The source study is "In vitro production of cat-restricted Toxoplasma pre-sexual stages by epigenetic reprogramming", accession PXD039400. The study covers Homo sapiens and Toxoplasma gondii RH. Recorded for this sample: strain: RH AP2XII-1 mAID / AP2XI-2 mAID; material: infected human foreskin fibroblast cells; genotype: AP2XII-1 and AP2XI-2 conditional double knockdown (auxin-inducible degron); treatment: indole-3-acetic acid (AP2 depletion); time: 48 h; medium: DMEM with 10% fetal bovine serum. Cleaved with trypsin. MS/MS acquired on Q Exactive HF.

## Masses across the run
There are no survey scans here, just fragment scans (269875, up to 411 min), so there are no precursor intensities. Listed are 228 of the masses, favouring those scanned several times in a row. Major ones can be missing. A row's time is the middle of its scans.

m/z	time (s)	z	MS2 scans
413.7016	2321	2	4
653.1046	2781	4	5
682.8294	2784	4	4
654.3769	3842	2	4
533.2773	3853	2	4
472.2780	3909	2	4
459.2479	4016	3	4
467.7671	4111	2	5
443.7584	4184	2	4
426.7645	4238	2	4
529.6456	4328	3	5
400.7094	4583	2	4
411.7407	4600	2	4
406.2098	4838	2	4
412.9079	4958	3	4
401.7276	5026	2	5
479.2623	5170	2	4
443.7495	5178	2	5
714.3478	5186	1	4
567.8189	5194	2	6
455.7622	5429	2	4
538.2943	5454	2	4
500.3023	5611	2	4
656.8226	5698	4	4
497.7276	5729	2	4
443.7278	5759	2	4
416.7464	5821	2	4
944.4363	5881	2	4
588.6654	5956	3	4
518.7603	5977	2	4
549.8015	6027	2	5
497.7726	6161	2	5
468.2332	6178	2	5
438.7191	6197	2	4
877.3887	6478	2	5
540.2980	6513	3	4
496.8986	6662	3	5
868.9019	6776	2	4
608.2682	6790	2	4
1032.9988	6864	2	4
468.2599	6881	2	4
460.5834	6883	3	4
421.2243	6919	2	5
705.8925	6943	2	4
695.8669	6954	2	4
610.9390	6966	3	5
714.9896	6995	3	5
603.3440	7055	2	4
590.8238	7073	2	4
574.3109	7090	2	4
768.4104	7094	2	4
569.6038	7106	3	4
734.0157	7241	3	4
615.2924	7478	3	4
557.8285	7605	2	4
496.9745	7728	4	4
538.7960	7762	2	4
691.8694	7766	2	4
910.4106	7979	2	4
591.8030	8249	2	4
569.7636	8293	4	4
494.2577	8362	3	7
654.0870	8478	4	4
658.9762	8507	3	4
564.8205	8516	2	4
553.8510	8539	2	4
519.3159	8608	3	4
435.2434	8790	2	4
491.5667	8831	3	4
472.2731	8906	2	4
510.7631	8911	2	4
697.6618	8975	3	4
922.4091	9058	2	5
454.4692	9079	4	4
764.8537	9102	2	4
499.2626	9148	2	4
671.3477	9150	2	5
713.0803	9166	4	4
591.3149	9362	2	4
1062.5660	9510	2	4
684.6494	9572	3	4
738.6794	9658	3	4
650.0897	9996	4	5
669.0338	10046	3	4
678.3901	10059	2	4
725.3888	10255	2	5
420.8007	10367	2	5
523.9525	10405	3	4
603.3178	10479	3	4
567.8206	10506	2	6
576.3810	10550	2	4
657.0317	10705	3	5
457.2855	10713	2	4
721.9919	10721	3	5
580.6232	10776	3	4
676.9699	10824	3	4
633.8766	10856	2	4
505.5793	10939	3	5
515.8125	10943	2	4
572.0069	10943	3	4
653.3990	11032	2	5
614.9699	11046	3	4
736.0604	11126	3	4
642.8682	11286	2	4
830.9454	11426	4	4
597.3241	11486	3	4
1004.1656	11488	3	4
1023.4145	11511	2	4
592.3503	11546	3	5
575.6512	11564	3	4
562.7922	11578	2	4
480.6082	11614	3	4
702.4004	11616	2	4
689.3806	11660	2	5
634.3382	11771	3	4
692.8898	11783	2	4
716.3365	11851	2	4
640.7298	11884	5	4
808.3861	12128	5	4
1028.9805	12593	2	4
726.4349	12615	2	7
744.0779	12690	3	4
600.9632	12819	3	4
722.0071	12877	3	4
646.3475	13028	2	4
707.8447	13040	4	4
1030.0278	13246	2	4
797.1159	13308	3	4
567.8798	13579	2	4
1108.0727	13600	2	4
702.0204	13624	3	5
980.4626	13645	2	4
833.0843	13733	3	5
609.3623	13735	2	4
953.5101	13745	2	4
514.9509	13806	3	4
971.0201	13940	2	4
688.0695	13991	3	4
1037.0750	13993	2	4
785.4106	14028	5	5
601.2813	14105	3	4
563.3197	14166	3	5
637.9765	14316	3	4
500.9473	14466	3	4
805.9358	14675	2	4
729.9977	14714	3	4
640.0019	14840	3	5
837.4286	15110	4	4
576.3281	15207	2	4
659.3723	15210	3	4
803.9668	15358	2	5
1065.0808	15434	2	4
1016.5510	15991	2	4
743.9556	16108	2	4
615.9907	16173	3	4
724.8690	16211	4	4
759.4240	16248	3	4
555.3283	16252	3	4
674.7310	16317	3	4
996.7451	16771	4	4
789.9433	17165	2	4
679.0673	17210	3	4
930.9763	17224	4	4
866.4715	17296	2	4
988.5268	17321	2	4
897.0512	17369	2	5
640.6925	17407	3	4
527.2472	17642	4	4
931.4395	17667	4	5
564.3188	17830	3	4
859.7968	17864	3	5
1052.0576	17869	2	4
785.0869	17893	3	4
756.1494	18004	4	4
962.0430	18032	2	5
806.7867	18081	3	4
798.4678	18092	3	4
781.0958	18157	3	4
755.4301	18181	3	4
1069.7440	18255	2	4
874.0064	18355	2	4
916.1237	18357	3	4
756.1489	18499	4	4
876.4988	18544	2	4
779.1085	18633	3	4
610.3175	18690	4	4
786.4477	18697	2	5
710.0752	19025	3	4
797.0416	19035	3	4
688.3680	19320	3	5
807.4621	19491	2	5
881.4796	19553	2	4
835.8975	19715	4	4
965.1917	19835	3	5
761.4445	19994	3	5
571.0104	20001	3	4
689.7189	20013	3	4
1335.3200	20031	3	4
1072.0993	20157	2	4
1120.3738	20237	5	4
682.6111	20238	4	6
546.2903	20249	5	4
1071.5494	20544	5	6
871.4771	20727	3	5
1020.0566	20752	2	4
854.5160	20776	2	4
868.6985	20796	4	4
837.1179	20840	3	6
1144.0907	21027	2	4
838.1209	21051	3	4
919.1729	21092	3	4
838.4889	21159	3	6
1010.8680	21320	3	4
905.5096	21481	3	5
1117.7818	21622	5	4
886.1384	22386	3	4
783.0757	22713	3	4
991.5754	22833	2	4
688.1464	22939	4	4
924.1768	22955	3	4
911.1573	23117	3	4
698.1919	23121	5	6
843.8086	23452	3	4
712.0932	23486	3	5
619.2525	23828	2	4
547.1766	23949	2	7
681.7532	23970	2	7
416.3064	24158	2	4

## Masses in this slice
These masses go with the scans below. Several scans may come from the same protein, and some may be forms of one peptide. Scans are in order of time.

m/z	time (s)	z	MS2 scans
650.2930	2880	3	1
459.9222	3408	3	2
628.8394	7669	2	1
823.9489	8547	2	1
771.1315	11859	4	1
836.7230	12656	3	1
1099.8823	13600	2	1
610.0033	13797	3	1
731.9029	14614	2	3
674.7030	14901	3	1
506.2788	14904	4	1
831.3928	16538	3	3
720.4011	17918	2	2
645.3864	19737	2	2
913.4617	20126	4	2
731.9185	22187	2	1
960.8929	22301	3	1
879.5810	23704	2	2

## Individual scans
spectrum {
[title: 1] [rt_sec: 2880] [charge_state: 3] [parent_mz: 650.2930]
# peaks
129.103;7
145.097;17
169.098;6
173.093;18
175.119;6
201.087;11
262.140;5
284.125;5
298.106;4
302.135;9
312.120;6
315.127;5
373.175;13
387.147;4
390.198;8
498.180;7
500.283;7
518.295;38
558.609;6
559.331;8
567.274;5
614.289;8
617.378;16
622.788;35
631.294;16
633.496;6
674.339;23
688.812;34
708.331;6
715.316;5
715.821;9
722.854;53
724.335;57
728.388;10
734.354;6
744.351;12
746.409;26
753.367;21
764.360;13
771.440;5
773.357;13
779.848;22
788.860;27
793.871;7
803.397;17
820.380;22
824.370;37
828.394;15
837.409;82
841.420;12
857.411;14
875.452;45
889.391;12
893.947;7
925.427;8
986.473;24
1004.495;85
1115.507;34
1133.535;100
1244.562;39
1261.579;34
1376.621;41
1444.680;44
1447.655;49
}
Possible sequences:
1) TAEAEADQEEEEVKQDK - 0.99
Protein: Protein MAK16 homolog (BN1205_001890, B6KHK4, Toxoplasma gondii)
Assignments:
  262.14 y2
  390.20 y3
  518.30 y4
  746.41 y6
  875.45 y7
  1004.50 y8
  1133.54 y9
  567.27 y9++
  1261.58 y10
  631.29 y10++
  1376.62 y11
  688.81 y11++
  1447.66 y12
  724.34 y12++
  788.86 y13++
  824.37 y14++
  173.09 b2
  302.14 b3
  373.18 b4
  129.10 y1-H2O
  500.28 y4-H2O
  728.39 y6-H2O
  986.47 y8-H2O
  1115.51 y9-H2O
  1244.56 y10-NH3
  622.79 y10-NH3++
  715.32 y12-H2O++
  715.82 y12-NH3++
  779.85 y13-H2O++
  284.13 b3-H2O
  145.10 a2
  201.09 int(AE)

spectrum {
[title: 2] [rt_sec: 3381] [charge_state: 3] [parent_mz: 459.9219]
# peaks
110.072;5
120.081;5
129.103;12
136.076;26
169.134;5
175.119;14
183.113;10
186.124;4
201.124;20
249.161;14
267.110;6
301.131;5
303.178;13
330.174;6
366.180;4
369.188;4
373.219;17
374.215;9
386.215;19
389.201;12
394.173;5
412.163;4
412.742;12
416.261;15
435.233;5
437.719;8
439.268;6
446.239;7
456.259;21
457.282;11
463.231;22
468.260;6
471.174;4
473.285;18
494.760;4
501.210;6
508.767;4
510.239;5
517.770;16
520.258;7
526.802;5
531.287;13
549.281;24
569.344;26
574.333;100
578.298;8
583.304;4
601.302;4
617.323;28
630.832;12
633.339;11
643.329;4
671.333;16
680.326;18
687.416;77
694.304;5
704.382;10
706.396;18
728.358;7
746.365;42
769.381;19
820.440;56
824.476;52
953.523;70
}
Possible sequences:
1) EVPVEHITVQAR - 0.99
Protein: Lysophospholipase, putative (BN1205_033790, B9QG70, Toxoplasma gondii)
Assignments:
  175.12 y1
  374.22 y3
  473.29 y4
  574.33 y5
  687.42 y6
  824.48 y7
  412.74 y7++
  953.52 y8
  526.80 y9++
  456.26 y4-NH3
  468.26 y8-H2O++
  201.12 a2
  366.18 int(VEH)
  463.23 int(PVEH)
  110.07 imm. H

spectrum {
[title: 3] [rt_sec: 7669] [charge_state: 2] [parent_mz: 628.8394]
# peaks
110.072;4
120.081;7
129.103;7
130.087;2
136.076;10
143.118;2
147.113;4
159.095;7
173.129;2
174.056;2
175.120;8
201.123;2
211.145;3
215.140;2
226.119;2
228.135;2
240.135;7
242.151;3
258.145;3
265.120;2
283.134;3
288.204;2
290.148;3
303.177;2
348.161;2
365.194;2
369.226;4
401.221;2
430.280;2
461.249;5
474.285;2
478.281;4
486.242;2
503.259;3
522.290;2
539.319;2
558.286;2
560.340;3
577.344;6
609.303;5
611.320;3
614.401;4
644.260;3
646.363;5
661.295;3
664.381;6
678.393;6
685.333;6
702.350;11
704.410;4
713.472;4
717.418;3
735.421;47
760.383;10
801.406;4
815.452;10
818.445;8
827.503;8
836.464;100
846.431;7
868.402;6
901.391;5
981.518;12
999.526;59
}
Possible sequences:
1) GSLYTGTFAALR - 0.99
Protein: Uncharacterized protein (TGRH88_010460, A0A7J6KA93, Toxoplasma gondii)
Assignments:
  175.12 y1
  288.20 y2
  430.28 y4
  577.34 y5
  678.39 y6
  735.42 y7
  836.46 y8
  999.53 y9
  258.15 b3
  818.45 y8-H2O
  981.52 y9-H2O
  240.14 b3-H2O
  173.13 int(SL-CO)
  201.12 int(SL)
  265.12 int(YT)
  290.15 int(FAA)
  120.08 imm. F
  136.08 imm. Y

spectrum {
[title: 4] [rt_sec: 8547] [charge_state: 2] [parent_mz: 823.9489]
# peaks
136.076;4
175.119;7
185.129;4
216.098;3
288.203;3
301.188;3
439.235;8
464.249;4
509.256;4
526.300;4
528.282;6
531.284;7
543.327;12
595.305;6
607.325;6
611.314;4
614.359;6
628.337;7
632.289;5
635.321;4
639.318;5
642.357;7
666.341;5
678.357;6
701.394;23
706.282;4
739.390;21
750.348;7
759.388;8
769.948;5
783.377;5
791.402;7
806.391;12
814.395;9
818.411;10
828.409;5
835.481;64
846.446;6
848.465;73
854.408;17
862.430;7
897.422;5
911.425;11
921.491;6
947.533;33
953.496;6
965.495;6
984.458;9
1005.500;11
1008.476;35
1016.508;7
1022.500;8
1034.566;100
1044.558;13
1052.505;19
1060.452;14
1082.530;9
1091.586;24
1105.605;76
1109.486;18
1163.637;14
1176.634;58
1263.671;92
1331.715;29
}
Possible sequences:
1) AIAQSAASVFSAPASLR - 0.99
Protein: Uncharacterized protein (TGRH88_010460, A0A7J6KA93, Toxoplasma gondii)
Assignments:
  175.12 y1
  288.20 y2
  543.33 y5
  614.36 y6
  701.39 y7
  848.47 y8
  947.53 y9
  1034.57 y10
  1105.61 y11
  1176.63 y12
  1263.67 y13
  185.13 b2
  526.30 y5-NH3
  1016.51 b11-NH3
  216.10 int(QS)

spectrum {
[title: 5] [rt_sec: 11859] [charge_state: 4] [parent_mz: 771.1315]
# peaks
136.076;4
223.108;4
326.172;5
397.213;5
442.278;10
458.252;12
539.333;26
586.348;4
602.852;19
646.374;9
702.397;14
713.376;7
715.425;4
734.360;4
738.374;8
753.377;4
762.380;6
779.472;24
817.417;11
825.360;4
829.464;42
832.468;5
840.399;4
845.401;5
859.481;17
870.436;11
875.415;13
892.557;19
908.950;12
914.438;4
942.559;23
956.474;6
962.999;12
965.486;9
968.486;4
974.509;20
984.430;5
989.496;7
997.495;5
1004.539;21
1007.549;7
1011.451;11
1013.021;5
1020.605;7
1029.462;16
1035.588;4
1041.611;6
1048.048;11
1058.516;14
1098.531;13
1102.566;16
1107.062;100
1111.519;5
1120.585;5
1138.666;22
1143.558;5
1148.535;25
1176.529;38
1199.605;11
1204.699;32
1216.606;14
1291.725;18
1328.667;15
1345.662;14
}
Possible sequences:
1) NASEAPDLAPWLKDEVENQDSSVKPWR - 0.90
Protein: Lysophospholipase, putative (BN1205_033790, B9QG70, Toxoplasma gondii)
Assignments:
  458.25 y3
  586.35 y4
  859.48 y7
  974.51 y8
  1102.57 y9
  1216.61 y10
  1345.66 y11
  908.95 y15++
  965.49 y16++
  1058.52 y17++
  1107.06 y18++
  738.37 y18+++
  870.44 y22+++
  875.42 b24+++
  956.47 y16-H2O++
  1098.53 y18-NH3++
  326.17 int(PDL)
Further peaks fit a co-eluting peptide: SYSPSQISAFILTK/2 at m/z 771.42, with y7 779.47, y8 892.56, y9 1020.61, y11 1204.70, y12 1291.73

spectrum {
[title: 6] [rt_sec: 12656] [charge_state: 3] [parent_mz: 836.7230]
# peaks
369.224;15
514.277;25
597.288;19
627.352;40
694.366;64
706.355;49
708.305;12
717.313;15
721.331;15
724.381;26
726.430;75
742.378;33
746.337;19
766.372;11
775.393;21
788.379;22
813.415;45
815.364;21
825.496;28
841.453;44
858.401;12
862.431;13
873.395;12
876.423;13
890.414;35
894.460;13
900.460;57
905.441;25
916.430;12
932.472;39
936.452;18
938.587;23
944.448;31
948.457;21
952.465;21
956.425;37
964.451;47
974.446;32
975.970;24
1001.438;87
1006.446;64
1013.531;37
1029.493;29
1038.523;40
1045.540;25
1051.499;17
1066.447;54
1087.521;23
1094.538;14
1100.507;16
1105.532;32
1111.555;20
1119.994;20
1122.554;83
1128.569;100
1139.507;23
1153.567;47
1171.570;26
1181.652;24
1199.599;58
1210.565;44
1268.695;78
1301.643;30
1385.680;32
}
Possible sequences:
1) GLTPQTMYTQIAHGIDSAM(ox)DDAR - 0.60
Protein: Lysophospholipase, putative (BN1205_033790, B9QG70, Toxoplasma gondii), if the peptide is right
Assignments:
  1066.45 y10
  890.41 y16++
  1006.45 y18++
  746.34 y20+++
  717.31 y7-CH4SO
  1139.51 y11-CH4SO
  858.40 y16-CH4SO++
  974.45 y18-CH4SO++

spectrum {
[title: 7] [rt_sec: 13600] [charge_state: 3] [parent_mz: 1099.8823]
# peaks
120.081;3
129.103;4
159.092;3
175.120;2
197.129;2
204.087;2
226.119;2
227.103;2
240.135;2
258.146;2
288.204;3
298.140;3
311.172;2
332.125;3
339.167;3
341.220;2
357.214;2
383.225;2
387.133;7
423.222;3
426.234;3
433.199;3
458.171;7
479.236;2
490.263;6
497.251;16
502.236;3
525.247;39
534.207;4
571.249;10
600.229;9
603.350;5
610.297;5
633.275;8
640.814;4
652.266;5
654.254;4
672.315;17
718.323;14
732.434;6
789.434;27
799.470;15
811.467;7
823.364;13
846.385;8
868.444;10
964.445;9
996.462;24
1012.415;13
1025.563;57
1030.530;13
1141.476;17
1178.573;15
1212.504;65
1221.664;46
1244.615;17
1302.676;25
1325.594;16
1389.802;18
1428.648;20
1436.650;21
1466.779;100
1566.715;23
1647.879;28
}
Possible sequences:
1) (pyro)-QLGGWFFNC(cam)TAEEKPAEKPVPEPVISQQK - 0.90
Protein: Lysophospholipase, putative (BN1205_033790, B9QG70, Toxoplasma gondii)
Assignments:
  490.26 y4
  603.35 y5
  799.47 y7
  1025.56 y9
  339.17 b4
  525.25 b5
  672.32 b6
  129.10 y1-H2O
  258.15 y2-NH3
  197.13 a2
  311.17 a4
  497.25 a5
  298.14 int(PAE)
  423.22 int(PVPE)
  426.23 int(EKPA)
  120.08 imm. F
  159.09 imm. W

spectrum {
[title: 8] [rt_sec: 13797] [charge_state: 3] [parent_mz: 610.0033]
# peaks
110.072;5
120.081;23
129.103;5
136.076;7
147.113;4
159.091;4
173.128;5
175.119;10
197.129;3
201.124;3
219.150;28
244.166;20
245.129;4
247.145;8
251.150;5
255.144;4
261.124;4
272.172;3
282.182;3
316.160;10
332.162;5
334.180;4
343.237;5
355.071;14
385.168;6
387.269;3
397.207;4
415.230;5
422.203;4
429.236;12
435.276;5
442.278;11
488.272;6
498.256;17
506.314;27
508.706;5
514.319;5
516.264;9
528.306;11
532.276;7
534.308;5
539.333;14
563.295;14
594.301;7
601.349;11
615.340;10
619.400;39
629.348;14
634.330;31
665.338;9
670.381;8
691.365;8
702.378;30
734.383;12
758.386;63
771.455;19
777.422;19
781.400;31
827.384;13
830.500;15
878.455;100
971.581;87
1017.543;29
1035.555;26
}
Possible sequences:
1) HLLAAIPYAPFAGSFPR - 0.99
Protein: Uncharacterized protein (TGRH88_010460, A0A7J6KA93, Toxoplasma gondii)
Assignments:
  175.12 y1
  272.17 y2
  563.30 y5
  634.33 y6
  781.40 y7
  878.46 y8
  251.15 b2
  435.28 b4
  506.31 b5
  619.40 b6
  255.14 y2-NH3
  245.13 y4-NH3++
  282.18 int(AIP)
  332.16 int(PYA)
  110.07 imm. H
  120.08 imm. F
  136.08 imm. Y

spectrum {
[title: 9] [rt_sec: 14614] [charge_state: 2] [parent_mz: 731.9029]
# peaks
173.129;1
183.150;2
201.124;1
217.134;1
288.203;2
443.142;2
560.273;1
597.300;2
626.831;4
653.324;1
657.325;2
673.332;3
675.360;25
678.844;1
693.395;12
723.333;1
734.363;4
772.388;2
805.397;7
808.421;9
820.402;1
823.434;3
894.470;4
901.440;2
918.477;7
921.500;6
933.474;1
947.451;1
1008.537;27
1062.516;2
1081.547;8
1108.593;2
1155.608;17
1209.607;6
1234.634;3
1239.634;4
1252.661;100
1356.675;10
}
Possible sequences:
1) LPPFSIDYIELR - 0.99
Protein: Lysophospholipase, putative (BN1205_033790, B9QG70, Toxoplasma gondii)
Assignments:
  288.20 y2
  693.40 y5
  808.42 y6
  921.50 y7
  1008.54 y8
  1155.61 y9
  1252.66 y10
  626.83 y10++
  675.36 y11++
  933.47 b8
  183.15 a2
  173.13 int(SI-CO)
  201.12 int(SI)
  560.27 int(PFSID)
  657.33 int(PPFSID)
  723.33 int(PFSIDY)

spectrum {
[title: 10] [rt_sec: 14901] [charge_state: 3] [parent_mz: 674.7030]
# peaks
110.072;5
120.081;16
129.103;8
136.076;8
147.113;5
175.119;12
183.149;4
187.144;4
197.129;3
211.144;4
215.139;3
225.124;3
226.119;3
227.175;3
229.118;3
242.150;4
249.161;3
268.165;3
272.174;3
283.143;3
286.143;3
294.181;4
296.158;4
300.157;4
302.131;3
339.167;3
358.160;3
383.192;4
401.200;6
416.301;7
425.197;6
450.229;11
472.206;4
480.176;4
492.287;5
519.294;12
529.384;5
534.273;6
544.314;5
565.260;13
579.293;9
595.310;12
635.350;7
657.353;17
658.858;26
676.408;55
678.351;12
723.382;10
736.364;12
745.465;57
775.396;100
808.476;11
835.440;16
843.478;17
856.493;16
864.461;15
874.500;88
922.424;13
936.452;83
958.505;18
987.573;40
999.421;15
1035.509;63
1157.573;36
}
Possible sequences:
1) AEVAAHLEDVIESELLKR - 0.99
Protein: Protein MAK16 homolog (BN1205_001890, B6KHK4, Toxoplasma gondii)
Assignments:
  175.12 y1
  416.30 y3
  529.38 y4
  745.47 y6
  874.50 y7
  987.57 y8
  300.16 b3
  579.29 b6
  936.45 b9
  1035.51 b10
  856.49 y7-H2O
  657.35 y11-NH3++
  227.18 int(LL)
  229.12 int(EV)
  242.15 int(VAA)
  358.16 int(LED)
  110.07 imm. H

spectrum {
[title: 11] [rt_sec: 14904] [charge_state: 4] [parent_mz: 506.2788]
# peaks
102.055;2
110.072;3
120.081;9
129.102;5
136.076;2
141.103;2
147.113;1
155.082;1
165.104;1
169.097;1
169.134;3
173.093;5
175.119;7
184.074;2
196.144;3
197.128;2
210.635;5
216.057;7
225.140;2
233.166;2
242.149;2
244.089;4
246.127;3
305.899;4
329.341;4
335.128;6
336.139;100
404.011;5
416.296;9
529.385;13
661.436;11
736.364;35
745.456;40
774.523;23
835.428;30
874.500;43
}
Same neutral mass as scan 10, at another charge and at about the same time. The peaks in common include that scan's y1, y3, y4, y6 and y7.
Possible sequences:
1) AEVAAHLEDVIESELLKR - 0.90
Protein: Protein MAK16 homolog (BN1205_001890, B6KHK4, Toxoplasma gondii)
Assignments:
  175.12 y1
  416.30 y3
  529.39 y4
  745.46 y6
  874.50 y7
  173.09 a2
  242.15 int(VAA)
  102.06 imm. E
  110.07 imm. H

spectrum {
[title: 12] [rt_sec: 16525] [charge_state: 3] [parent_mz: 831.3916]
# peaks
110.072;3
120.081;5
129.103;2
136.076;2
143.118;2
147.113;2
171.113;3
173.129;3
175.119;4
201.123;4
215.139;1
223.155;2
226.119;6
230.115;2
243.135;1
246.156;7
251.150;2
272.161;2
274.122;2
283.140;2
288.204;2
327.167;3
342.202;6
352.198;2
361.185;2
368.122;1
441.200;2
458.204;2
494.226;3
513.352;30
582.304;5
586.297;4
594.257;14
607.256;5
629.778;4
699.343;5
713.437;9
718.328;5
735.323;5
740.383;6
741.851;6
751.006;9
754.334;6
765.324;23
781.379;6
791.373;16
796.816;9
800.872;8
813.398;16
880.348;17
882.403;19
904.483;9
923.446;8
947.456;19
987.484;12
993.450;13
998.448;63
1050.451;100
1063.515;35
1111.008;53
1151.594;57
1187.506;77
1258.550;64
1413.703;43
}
Possible sequences:
1) GLTPQTMYTQIAHGIDSAMDDAR - 0.99
Protein: Lysophospholipase, putative (BN1205_033790, B9QG70, Toxoplasma gondii)
Assignments:
  175.12 y1
  246.16 y2
  361.19 y3
  607.26 y5
  765.32 y7
  880.35 y8
  1050.45 y10
  1187.51 y11
  594.26 y11++
  1258.55 y12
  629.78 y12++
  800.87 y15++
  882.40 y16++
  998.45 y18++
  1111.01 y20++
  171.11 b2
  272.16 b3
  458.20 y4-H2O
  741.85 b14-NH3++
  143.12 a2
  215.14 int(LT)
  226.12 int(PQ)
  230.12 int(QT)
  327.17 int(TPQ)
  110.07 imm. H
  136.08 imm. Y

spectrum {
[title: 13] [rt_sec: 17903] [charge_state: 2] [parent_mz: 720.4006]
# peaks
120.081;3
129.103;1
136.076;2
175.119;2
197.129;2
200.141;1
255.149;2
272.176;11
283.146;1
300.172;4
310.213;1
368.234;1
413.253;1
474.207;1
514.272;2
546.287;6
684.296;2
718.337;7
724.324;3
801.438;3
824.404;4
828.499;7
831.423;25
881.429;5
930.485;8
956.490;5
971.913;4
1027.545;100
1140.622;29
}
Possible sequences:
1) WILPVLGDLEER - 0.99
Protein: Lysophospholipase, putative (BN1205_033790, B9QG70, Toxoplasma gondii)
Assignments:
  175.12 y1
  546.29 y4
  718.34 y6
  831.42 y7
  930.49 y8
  1027.55 y9
  514.27 y9++
  1140.62 y10
  300.17 b2
  413.25 b3
  272.18 a2
  197.13 int(PV)
  310.21 int(LPV)

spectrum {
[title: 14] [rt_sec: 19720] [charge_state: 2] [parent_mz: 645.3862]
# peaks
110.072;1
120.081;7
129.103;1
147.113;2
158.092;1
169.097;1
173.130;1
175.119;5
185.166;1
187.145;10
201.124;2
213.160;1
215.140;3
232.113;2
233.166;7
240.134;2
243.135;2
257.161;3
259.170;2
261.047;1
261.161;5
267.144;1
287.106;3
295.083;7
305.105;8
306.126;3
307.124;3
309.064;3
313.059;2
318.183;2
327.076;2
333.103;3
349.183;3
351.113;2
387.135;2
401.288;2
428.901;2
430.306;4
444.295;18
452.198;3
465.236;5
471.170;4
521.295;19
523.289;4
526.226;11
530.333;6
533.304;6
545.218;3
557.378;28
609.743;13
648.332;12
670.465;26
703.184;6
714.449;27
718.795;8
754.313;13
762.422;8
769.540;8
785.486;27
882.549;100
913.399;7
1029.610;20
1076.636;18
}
Possible sequences:
1) LFFPAALELLR - 0.99
Protein: Uncharacterized protein (TGRH88_010460, A0A7J6KA93, Toxoplasma gondii)
Assignments:
  175.12 y1
  401.29 y3
  530.33 y4
  714.45 y6
  785.49 y7
  882.55 y8
  1029.61 y9
  261.16 b2
  158.09 y1-NH3
  233.17 a2
  169.10 int(PA)
  215.14 int(LE-CO)
  240.13 int(PAA)
  243.14 int(LE)
  120.08 imm. F

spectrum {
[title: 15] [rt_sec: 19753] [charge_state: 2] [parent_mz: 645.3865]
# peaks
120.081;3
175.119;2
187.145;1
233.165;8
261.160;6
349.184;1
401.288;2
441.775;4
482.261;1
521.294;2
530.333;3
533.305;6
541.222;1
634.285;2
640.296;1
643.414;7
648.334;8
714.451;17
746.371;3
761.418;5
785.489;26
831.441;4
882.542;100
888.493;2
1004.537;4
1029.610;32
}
The same precursor as scan 14. The peaks in common include that scan's b2, y1, y3, y4, y6, y7, y8 and y9.
Possible sequences:
1) LFFPAALELLR - 0.99
Protein: Uncharacterized protein (TGRH88_010460, A0A7J6KA93, Toxoplasma gondii)
Assignments:
  175.12 y1
  401.29 y3
  530.33 y4
  643.41 y5
  714.45 y6
  785.49 y7
  882.54 y8
  441.78 y8++
  1029.61 y9
  261.16 b2
  233.17 a2
  482.26 int(PAALE)
  120.08 imm. F

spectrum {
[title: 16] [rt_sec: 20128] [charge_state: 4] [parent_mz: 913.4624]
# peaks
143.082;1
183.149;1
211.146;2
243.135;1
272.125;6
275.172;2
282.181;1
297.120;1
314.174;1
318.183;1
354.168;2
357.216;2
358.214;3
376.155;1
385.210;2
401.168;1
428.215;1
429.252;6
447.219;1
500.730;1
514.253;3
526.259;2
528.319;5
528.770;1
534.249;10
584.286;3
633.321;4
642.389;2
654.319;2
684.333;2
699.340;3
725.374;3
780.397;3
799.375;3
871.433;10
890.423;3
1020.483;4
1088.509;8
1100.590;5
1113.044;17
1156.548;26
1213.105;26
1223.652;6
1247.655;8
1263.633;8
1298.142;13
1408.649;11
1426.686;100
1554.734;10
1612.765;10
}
Possible sequences:
1) AAEIEANPLFAVLSGLQDEAGKPELSETHVSGDAGK - 0.90
Protein: Uncharacterized protein (TGRH88_010460, A0A7J6KA93, Toxoplasma gondii)
Assignments:
  275.17 y3
  447.22 y5
  534.25 y6
  633.32 y7
  871.43 y9
  500.73 y10++
  1426.69 y14
  1113.04 y22++
  1156.55 y23++
  1213.11 y24++
  1298.14 y26++
  143.08 b2
  272.13 b3
  385.21 b4
  514.25 b5
  699.34 b7
  357.22 a4
  183.15 int(PL-CO)
  211.15 int(PL)
  243.14 int(EI)
  314.17 int(AEI)
  318.18 int(FAV)
  358.21 int(PLF)
  428.22 int(IEAN)
  429.25 int(PLFA)
  528.32 int(PLFAV)

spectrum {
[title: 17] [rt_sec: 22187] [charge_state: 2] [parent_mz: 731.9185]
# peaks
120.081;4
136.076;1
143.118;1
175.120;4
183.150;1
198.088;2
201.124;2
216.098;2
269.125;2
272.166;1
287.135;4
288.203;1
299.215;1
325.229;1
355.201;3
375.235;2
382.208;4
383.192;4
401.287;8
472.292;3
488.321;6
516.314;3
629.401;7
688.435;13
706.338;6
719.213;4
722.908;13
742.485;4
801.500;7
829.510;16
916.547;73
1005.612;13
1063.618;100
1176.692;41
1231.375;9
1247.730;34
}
Possible sequences:
1) QSALFSSLLDLLR - 0.99
Protein: Uncharacterized protein (TGRH88_010460, A0A7J6KA93, Toxoplasma gondii)
Assignments:
  175.12 y1
  288.20 y2
  401.29 y3
  516.31 y4
  629.40 y5
  742.49 y6
  829.51 y7
  916.55 y8
  1063.62 y9
  1176.69 y10
  1247.73 y11
  216.10 b2
  287.14 b3
  198.09 b2-H2O
  269.13 b3-H2O
  382.21 b4-H2O
  383.19 b4-NH3
  722.91 prec-H2O++
  201.12 int(SL)
  120.08 imm. F

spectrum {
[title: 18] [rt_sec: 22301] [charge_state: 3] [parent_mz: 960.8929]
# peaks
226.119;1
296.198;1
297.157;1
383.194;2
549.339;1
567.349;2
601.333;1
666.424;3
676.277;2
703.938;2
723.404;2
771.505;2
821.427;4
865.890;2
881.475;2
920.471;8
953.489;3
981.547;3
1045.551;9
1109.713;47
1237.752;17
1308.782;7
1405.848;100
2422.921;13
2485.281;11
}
Possible sequences:
1) DAQPVVLSAVPVEGLPAGAPQLLALLSVR - 0.90
Protein: Uncharacterized protein (TGRH88_010460, A0A7J6KA93, Toxoplasma gondii)
Assignments:
  771.51 y7
  1109.71 y10
  1237.75 y12
  1308.78 y13
  1405.85 y14
  723.40 b7
  881.48 b9
  226.12 int(QP)
  296.20 int(PVV)
  297.16 int(AQP)
  383.19 int(PVEG)
  567.35 int(PVVLSA)

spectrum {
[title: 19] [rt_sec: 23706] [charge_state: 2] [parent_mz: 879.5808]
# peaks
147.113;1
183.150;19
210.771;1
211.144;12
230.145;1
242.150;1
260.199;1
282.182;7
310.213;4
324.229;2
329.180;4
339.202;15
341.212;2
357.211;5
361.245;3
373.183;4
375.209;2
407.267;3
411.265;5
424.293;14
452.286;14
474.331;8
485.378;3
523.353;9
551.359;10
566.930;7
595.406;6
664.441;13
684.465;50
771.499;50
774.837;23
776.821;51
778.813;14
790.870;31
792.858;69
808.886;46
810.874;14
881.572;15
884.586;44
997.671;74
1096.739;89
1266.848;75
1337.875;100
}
Possible sequences:
1) PIPIAGLVLLSPLLTLK - 0.95
2) IPPIAGLVLLSPLLTLK - 0.05
Protein: Lysophospholipase, putative (BN1205_033790, B9QG70, Toxoplasma gondii)
Assignments for the first candidate:
  147.11 y1
  260.20 y2
  361.25 y3
  474.33 y4
  684.47 y6
  771.50 y7
  884.59 y8
  997.67 y9
  1096.74 y10
  1266.85 y12
  1337.88 y13
  211.14 b2
  183.15 a2
  242.15 int(IAG)
  282.18 int(PIA)
  324.23 int(IPI)
  339.20 int(PIAG)
  452.29 int(PIAGL)
  551.36 int(PIAGLV)

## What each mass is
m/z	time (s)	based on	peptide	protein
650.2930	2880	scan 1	TAEAEADQEEEEVKQDK	Protein MAK16 homolog (B6KHK4)
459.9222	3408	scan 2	EVPVEHITVQAR	Lysophospholipase, putative (B9QG70)
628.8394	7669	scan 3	GSLYTGTFAALR	Uncharacterized protein (A0A7J6KA93)
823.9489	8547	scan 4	AIAQSAASVFSAPASLR	Uncharacterized protein (A0A7J6KA93)
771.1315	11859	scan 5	NASEAPDLAPWLKDEVENQDSSVKPWR	Lysophospholipase, putative (B9QG70)
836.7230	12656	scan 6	GLTPQTMYTQIAHGIDSAM(ox)DDAR (uncertain)	Lysophospholipase, putative (B9QG70), if the peptide is right
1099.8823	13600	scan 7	(pyro)-QLGGWFFNC(cam)TAEEKPAEKPVPEPVISQQK	Lysophospholipase, putative (B9QG70)
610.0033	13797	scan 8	HLLAAIPYAPFAGSFPR	Uncharacterized protein (A0A7J6KA93)
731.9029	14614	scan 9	LPPFSIDYIELR	Lysophospholipase, putative (B9QG70)
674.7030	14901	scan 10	AEVAAHLEDVIESELLKR	Protein MAK16 homolog (B6KHK4)
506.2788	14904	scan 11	AEVAAHLEDVIESELLKR	Protein MAK16 homolog (B6KHK4)
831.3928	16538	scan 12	GLTPQTMYTQIAHGIDSAMDDAR	Lysophospholipase, putative (B9QG70)
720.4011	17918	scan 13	WILPVLGDLEER	Lysophospholipase, putative (B9QG70)
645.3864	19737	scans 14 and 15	LFFPAALELLR	Uncharacterized protein (A0A7J6KA93)
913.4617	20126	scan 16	AAEIEANPLFAVLSGLQDEAGKPELSETHVSGDAGK	Uncharacterized protein (A0A7J6KA93)
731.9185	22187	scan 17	QSALFSSLLDLLR	Uncharacterized protein (A0A7J6KA93)
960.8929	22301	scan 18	DAQPVVLSAVPVEGLPAGAPQLLALLSVR	Uncharacterized protein (A0A7J6KA93)
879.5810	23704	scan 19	PIPIAGLVLLSPLLTLK	Lysophospholipase, putative (B9QG70)

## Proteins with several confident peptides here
- Scans 1, 10 and 11: 2 peptides of Protein MAK16 homolog (BN1205_001890, B6KHK4, Toxoplasma gondii). These scans cover residues 152-169 and 186-202 of its 333 residues.
- Scans 2, 5, 7, 9, 12, 13 and 19: 7 peptides of Lysophospholipase, putative (BN1205_033790, B9QG70, Toxoplasma gondii). These scans cover residues 42-53, 279-307, 374-396, 444-470, 816-844 and 926-937 of its 955 residues. Scan 6 may belong here too.
- Scans 3, 4, 8, 14, 15, 16, 17 and 18: 7 peptides of Uncharacterized protein (TGRH88_010460, A0A7J6KA93, Toxoplasma gondii). These scans cover residues 334-362, 755-771, 1160-1176, 2189-2224, 2281-2291, 2869-2880 and 2893-2905 of its 3030 residues.